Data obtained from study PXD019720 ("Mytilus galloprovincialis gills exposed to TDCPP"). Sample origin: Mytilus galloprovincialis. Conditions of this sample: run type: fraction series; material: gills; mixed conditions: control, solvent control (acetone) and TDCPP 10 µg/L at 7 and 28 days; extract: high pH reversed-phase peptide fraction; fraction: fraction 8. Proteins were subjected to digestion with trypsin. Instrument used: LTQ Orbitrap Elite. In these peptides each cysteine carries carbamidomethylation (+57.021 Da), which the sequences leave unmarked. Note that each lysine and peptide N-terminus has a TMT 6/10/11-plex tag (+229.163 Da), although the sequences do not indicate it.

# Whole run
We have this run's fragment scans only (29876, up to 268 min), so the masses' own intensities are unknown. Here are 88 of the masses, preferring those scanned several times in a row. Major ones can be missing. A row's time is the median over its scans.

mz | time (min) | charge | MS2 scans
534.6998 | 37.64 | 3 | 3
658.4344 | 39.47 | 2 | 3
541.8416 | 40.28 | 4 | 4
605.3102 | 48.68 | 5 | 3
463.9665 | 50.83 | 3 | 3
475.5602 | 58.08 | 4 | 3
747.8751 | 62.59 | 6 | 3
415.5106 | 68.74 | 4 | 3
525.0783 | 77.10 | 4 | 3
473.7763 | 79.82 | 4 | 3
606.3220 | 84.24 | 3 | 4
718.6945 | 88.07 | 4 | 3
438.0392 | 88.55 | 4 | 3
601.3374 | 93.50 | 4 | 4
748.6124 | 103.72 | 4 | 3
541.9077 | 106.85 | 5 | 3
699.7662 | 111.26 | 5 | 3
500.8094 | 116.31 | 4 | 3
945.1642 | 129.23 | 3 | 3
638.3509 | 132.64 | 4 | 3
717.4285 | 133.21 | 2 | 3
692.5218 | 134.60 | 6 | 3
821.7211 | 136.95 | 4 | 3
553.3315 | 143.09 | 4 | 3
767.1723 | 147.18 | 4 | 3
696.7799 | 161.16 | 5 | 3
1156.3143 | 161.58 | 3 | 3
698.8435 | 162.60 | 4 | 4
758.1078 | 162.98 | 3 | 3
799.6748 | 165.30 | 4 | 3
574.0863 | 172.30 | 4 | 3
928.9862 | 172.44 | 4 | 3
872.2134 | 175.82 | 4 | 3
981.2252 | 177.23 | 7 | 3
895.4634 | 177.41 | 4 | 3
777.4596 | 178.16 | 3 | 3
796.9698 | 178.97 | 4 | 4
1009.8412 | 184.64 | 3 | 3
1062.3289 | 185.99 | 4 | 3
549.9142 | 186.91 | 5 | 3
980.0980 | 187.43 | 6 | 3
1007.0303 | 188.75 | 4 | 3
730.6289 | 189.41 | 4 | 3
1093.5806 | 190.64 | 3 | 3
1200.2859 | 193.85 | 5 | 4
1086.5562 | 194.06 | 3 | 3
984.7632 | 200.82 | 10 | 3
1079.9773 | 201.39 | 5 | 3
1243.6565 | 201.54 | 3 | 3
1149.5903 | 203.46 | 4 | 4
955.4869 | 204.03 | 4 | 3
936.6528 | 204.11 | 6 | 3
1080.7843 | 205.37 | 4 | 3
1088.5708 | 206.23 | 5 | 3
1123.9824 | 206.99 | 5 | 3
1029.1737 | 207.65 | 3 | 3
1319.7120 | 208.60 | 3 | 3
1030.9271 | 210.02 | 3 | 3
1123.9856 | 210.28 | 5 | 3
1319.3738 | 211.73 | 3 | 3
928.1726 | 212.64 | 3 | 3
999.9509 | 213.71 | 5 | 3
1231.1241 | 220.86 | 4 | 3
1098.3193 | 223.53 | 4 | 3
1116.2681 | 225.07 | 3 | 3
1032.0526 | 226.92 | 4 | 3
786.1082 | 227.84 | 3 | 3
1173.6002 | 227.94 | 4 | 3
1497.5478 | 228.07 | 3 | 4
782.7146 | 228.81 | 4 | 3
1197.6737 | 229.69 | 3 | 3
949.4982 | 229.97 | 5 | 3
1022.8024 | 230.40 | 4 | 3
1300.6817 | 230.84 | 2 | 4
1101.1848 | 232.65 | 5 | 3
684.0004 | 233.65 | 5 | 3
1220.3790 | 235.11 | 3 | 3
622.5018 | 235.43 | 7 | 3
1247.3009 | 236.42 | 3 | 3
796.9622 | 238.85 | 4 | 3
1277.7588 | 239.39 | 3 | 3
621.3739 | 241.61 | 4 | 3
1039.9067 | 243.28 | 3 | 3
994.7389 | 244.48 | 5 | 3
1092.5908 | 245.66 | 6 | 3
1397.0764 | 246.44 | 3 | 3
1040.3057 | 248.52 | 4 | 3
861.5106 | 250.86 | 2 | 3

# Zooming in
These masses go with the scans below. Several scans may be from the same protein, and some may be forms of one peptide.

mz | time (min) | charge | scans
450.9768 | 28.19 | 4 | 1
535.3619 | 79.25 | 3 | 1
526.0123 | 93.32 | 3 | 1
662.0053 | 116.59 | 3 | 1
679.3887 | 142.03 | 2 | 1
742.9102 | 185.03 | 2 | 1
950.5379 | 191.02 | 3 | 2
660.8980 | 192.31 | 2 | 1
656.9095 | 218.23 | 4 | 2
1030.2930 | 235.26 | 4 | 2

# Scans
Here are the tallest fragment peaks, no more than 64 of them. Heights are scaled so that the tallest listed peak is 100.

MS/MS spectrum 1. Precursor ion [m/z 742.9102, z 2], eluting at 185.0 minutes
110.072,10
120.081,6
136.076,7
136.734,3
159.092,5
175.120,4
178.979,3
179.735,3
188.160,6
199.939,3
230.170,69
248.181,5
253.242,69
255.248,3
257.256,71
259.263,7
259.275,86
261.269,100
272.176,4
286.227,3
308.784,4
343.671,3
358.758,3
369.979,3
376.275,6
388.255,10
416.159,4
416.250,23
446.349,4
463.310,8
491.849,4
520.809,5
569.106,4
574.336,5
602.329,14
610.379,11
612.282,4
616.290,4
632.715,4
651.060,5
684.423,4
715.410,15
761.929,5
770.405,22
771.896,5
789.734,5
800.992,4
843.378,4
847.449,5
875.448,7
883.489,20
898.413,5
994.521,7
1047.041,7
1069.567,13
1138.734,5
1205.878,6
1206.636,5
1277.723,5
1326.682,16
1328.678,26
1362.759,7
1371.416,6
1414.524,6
Labelled peaks:
376.28 y1 +K
463.31 y2 +S
610.38 y3 +F
770.41 y4 +C
883.49 y5 +L
1069.57 y6 +W
416.25 b1 +W
602.33 b2 +W
715.41 b3 +L
875.45 b4 +C
388.26 a1
574.34 a2
847.45 a4
120.08 F immonium
159.09 W immonium
230.17 intact tag
Leading candidate: WWLCFSK
Confidence: near certain
Protein: Actin related protein 2/3 complex, subunit 3 (MGAL_10B004490, A0A8B6CW29)

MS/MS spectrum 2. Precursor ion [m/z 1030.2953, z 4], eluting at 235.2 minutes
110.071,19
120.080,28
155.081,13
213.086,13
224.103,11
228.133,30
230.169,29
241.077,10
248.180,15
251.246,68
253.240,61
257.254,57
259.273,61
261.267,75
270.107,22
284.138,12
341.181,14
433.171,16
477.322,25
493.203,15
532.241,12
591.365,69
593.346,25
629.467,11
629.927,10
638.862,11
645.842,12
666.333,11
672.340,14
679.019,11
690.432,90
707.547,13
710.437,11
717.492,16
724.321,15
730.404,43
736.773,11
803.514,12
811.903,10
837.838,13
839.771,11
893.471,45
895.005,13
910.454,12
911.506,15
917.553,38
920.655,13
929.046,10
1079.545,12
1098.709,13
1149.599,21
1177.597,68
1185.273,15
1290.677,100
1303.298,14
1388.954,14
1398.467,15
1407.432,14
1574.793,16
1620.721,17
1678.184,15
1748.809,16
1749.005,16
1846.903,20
Labelled peaks:
477.32 y2 +TK
591.37 y3 +N
690.43 y4 +V
803.51 y5 +I
917.55 y6 +N
593.35 b3 +SIY
730.40 b4 +H
893.47 b5 +Y
1177.60 b7 +HF
1290.68 b8 +L
645.84 b8^2
1149.60 a7
270.11 int. PGD
341.18 int. PGSV
433.17 int. PDYG
532.24 int. PDYGV
110.07 H immonium
120.08 F immonium
230.17 intact tag
Leading candidate: SIYHYHFLPWPDYGVPGDPGSVLNFLNIVNTK
Confidence: very likely
Protein: protein-tyrosine-phosphatase (MGAL_10B073962, A0A8B6CWI5)

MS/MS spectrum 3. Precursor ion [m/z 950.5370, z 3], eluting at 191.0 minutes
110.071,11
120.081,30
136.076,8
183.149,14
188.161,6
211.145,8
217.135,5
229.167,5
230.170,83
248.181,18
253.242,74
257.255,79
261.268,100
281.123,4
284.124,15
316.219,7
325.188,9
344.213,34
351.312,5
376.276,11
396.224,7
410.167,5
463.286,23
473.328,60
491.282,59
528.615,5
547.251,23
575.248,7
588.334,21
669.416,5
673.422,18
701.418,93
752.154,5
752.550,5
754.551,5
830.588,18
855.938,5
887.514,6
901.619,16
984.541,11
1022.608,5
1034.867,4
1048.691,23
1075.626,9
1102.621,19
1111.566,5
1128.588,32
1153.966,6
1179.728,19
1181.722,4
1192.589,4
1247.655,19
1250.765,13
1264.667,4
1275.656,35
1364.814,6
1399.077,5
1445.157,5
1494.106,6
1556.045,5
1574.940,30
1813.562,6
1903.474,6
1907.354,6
Labelled peaks:
376.28 y1 +K
473.33 y2 +P
830.59 y3 +K
901.62 y4 +A
1048.69 y5 +F
1179.73 y6 +M
1250.77 y7 +A
1364.81 y8 +N
1574.94 y10 +PL
344.21 b1 +N
491.28 b2 +F
588.33 b3 +P
701.42 b4 +I
984.54 b7 +PGE
1128.59 b9 +SG
1275.66 b10 +F
1111.57 b9-NH3
316.22 a1
463.29 a2
673.42 a4
1247.66 a10
183.15 int. PI-CO
211.15 int. PI
284.12 int. PGE
325.19 int. PLN
396.22 int. PLNA
575.25 int. PGESGF
120.08 F immonium
230.17 intact tag
Leading candidate: NFPIPGESGFPLNAMFAKPK
Confidence: near certain
Protein: Actin related protein 2/3 complex, subunit 3 (MGAL_10B004490, A0A8B6CW29)

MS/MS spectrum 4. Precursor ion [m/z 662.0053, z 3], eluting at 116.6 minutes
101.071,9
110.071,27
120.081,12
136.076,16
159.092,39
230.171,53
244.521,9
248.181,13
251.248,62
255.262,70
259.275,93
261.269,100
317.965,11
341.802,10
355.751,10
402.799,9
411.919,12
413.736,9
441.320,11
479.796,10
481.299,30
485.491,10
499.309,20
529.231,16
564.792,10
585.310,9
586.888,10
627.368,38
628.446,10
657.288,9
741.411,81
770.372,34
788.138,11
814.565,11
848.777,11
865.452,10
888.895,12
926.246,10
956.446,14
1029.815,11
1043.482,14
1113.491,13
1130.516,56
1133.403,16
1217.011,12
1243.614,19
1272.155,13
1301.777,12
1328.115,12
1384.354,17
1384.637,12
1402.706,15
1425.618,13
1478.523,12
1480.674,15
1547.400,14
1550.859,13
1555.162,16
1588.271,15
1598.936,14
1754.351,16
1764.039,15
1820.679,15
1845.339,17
Labelled peaks:
529.23 y4
657.29 y5 +Q
770.37 y6 +L
956.45 y7 +W
1043.48 y8 +S
1130.52 y9 +S
1243.61 y10 +I
499.31 b3 +APT
627.37 b4 +Q
741.41 b5 +N
1113.49 y9-NH3
481.30 b3-H2O
101.07 Q immonium
110.07 H immonium
159.09 W immonium
230.17 intact tag
Leading candidate: APTQNISSWLQCHGR
Confidence: near certain
Protein: phosphatidylinositol-3,4,5-trisphosphate 5-phosphatase (MGAL_10B061752, A0A8B6HDW2)

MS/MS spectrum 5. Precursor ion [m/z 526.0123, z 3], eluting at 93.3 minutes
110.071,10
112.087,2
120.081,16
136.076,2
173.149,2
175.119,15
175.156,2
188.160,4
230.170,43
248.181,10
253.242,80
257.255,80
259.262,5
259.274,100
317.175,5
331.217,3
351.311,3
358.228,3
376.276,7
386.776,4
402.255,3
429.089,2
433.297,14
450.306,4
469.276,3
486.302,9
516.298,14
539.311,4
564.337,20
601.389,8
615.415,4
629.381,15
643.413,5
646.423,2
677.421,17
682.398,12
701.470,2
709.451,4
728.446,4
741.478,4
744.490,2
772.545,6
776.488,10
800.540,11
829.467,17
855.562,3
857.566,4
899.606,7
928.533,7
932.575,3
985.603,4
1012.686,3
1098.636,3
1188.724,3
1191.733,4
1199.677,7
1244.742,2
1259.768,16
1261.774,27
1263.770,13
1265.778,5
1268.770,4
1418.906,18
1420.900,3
Labelled peaks:
376.28 y1 +K
433.30 y2 +G
564.34 y3 +M
677.42 y4 +L
776.49 y5 +V
932.58 y7 +GV
701.47 b3 +GKG
800.54 b4 +V
899.61 b5 +V
450.31 b5^2
1012.69 b6 +L
772.55 a4
230.17 intact tag
Leading candidate: GKGVVLMGK
Confidence: very likely
Protein: 60S acidic ribosomal protein P0 (p0, B6ZCB2)

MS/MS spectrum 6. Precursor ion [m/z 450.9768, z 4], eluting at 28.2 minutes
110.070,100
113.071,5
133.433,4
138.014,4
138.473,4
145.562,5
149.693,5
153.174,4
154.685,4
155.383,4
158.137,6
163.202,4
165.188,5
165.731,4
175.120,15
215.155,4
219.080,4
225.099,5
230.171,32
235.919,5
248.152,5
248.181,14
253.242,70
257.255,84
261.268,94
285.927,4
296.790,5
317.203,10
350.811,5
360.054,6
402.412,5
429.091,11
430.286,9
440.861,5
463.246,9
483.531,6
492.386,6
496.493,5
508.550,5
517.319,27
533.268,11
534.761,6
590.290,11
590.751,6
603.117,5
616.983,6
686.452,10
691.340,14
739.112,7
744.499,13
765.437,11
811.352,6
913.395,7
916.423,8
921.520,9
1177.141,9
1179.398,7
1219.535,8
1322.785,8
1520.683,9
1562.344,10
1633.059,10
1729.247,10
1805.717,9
Labelled peaks:
175.12 y1 +R
533.27 y5
590.29 y6 +G
691.34 y7 +T
317.20 b1 +S
430.29 b2 +L
517.32 b3 +S
110.07 H immonium
230.17 intact tag
Leading candidate: SLSHTMSHTGS[Dehydrated]STTR
Confidence: long shot
Other contenders: SLSHTMSHTGSS[Dehydrated]TTR [long shot]; SLSHTMSHTGSST[Dehydrated]TR [long shot]; SLSHTMSHTGSSTT[Dehydrated]R [long shot]
The site of the modification is ambiguous.
Protein: Uncharacterized protein (MGAL_10B076897, A0A8B6DLG9), if the peptide is right

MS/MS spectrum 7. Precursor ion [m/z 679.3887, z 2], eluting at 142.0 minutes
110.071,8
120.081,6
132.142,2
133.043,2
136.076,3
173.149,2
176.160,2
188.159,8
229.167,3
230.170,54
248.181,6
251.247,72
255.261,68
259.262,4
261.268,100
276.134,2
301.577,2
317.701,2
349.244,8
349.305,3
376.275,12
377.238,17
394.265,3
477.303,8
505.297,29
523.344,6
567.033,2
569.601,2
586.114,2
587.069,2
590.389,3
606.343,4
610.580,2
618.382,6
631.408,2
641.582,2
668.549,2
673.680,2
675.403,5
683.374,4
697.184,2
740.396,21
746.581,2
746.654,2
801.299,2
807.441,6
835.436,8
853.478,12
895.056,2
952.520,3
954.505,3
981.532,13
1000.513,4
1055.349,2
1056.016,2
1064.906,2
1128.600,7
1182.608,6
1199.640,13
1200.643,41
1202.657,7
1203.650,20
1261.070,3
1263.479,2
Labelled peaks:
376.28 y1 +K
523.34 y2 +F
683.37 y3 +C
740.40 y4 +G
853.48 y5 +L
981.53 y6 +Q
377.24 b1 +F
505.30 b2 +Q
618.38 b3 +L
675.40 b4 +G
835.44 b5 +C
349.24 a1
477.30 a2
590.39 a3
807.44 a5
120.08 F immonium
133.04 C(cam) immonium
230.17 intact tag
Leading candidate: FQLGCFK
Confidence: near certain
Protein: DUF4773 domain-containing protein (MGAL_10B088276, A0A8B6BMP2)

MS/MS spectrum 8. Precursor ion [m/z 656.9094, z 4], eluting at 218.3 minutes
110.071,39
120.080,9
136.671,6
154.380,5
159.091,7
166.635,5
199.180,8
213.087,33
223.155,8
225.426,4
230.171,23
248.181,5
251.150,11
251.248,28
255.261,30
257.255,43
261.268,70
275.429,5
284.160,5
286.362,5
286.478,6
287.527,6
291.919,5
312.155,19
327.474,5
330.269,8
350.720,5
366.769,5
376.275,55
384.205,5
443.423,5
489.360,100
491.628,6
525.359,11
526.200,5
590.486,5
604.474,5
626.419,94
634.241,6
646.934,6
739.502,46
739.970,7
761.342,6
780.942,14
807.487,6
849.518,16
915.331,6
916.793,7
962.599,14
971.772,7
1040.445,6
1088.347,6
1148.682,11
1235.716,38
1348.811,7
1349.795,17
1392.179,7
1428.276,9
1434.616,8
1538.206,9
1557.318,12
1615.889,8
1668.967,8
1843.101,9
Labelled peaks:
376.28 y1 +K
489.36 y2 +L
626.42 y3 +H
739.50 y4 +I
849.52 b3 +KFD
962.60 b4 +L
1148.68 b5 +W
1235.72 b6 +S
1348.81 b7 +L
780.94 b9^2 +PD
213.09 int. PD
223.16 int. IH-CO
251.15 int. IH
312.16 int. PDV
110.07 H immonium
120.08 F immonium
159.09 W immonium
230.17 intact tag
Leading candidate: KFDLWSLPDVLIIHLK
Confidence: near certain
Protein: Ubiquitin carboxyl-terminal hydrolase (MGAL_10B046550, A0A8B6DHW2)

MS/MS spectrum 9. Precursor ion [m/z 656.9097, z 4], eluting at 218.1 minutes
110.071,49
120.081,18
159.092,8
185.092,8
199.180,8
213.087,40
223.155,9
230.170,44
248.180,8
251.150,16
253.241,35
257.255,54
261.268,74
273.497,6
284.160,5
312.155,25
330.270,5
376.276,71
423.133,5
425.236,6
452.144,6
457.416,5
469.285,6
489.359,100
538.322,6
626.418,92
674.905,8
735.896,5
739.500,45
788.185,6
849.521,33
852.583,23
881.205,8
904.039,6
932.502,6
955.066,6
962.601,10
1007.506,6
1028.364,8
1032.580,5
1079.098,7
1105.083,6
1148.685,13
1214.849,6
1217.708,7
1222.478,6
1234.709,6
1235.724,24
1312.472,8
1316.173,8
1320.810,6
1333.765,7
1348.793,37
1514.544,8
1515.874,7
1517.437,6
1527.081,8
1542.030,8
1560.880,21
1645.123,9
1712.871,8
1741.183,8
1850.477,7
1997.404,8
Same precursor as scan 8 and at about the same time. The peaks in common include that scan's b4, b5, b6, b7, y1, y2, y3 and y4.
Labelled peaks:
376.28 y1 +K
489.36 y2 +L
626.42 y3 +H
739.50 y4 +I
852.58 y5 +I
849.52 b3 +KFD
962.60 b4 +L
1148.69 b5 +W
1235.72 b6 +S
1348.79 b7 +L
674.91 b7^2
1560.88 b9 +PD
1217.71 b6-H2O
1320.81 a7
185.09 int. PD-CO
213.09 int. PD
223.16 int. IH-CO
251.15 int. IH
312.16 int. PDV
425.24 int. LPDV
538.32 int. PDVLI
110.07 H immonium
120.08 F immonium
159.09 W immonium
230.17 intact tag
Leading candidate: KFDLWSLPDVLIIHLK
Confidence: near certain
Protein: Ubiquitin carboxyl-terminal hydrolase (MGAL_10B046550, A0A8B6DHW2)

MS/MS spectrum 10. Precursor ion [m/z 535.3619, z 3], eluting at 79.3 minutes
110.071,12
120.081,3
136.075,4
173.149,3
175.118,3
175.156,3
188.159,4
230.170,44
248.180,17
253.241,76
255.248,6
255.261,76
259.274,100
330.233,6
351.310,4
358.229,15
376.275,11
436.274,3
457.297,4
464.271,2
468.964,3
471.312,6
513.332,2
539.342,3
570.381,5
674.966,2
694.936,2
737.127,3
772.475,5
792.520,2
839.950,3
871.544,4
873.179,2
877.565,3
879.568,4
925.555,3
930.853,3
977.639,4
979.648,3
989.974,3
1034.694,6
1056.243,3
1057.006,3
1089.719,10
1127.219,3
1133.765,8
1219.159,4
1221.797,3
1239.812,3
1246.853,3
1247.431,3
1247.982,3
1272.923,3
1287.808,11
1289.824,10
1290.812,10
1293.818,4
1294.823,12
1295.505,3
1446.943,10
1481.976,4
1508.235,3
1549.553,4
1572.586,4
Labelled peaks:
376.28 y1 +K
1034.69 y5
1133.77 y6 +V
1246.85 y7 +I
358.23 b1 +Q
471.31 b2 +I
570.38 b3 +V
772.48 b5 +TT
871.54 b6 +V
330.23 a1
230.17 intact tag
Leading candidate: QIVTTVKK
Confidence: very likely
Protein: MICOS complex subunit MIC13 (AM593_01520, A0A409V7G5)

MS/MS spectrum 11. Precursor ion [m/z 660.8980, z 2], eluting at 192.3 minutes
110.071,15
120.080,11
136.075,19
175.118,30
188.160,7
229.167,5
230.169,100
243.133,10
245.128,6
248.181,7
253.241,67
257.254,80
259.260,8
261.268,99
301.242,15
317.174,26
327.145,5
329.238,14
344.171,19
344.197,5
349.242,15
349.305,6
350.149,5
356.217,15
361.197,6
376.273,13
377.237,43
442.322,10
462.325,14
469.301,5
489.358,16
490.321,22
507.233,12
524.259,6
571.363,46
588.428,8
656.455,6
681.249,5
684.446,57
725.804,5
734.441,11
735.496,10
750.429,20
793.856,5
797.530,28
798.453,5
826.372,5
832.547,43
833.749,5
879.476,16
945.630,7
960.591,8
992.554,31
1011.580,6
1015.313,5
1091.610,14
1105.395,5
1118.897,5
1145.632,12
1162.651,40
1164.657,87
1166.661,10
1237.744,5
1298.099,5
Labelled peaks:
175.12 y1 +R
361.20 y2 +W
524.26 y3 +Y
750.43 y5 +LI
879.48 y6 +E
992.55 y7 +L
329.24 b1 +V
442.32 b2 +L
571.36 b3 +E
684.45 b4 +L
797.53 b5 +I
960.59 b6 +Y
344.17 y2-NH3
507.23 y3-NH3
301.24 a1
656.46 a4
356.22 int. LEL
469.30 int. LELI
136.08 Y immonium
230.17 intact tag
Leading candidate: VLELIYWR
Confidence: near certain
Protein: a variant or close relative of Reticulon-like protein (MGAL_10B026016, A0A8B6EAE0)

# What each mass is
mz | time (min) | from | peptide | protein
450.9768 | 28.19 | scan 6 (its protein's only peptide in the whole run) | SLSHTMSHTGS[Dehydrated]STTR (only a guess) | Uncharacterized protein (A0A8B6DLG9), if the peptide is right (rests on one peptide)
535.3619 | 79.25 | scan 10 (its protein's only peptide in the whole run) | QIVTTVKK | MICOS complex subunit MIC13 (A0A409V7G5) (rests on one peptide)
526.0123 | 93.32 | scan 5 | GKGVVLMGK | 60S acidic ribosomal protein P0 (B6ZCB2)
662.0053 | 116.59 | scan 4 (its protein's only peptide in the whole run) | APTQNISSWLQCHGR | phosphatidylinositol-3,4,5-trisphosphate 5-phosphatase (A0A8B6HDW2) (rests on one peptide)
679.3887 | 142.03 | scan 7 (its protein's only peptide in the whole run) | FQLGCFK | DUF4773 domain-containing protein (A0A8B6BMP2) (rests on one peptide)
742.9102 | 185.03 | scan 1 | WWLCFSK | Actin related protein 2/3 complex, subunit 3 (A0A8B6CW29)
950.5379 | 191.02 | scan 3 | NFPIPGESGFPLNAMFAKPK | Actin related protein 2/3 complex, subunit 3 (A0A8B6CW29)
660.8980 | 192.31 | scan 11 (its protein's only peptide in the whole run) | VLELIYWR | a variant or close relative of Reticulon-like protein (A0A8B6EAE0) (rests on one peptide)
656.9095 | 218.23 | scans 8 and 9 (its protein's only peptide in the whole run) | KFDLWSLPDVLIIHLK | Ubiquitin carboxyl-terminal hydrolase (A0A8B6DHW2) (rests on one peptide)
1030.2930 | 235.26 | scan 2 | SIYHYHFLPWPDYGVPGDPGSVLNFLNIVNTK | protein-tyrosine-phosphatase (A0A8B6CWI5)

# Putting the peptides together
- Scans 1 and 3: 2 peptides of Actin related protein 2/3 complex, subunit 3 (MGAL_10B004490, A0A8B6CW29). These scans cover residues 84-103 and 141-147 of its 160 residues.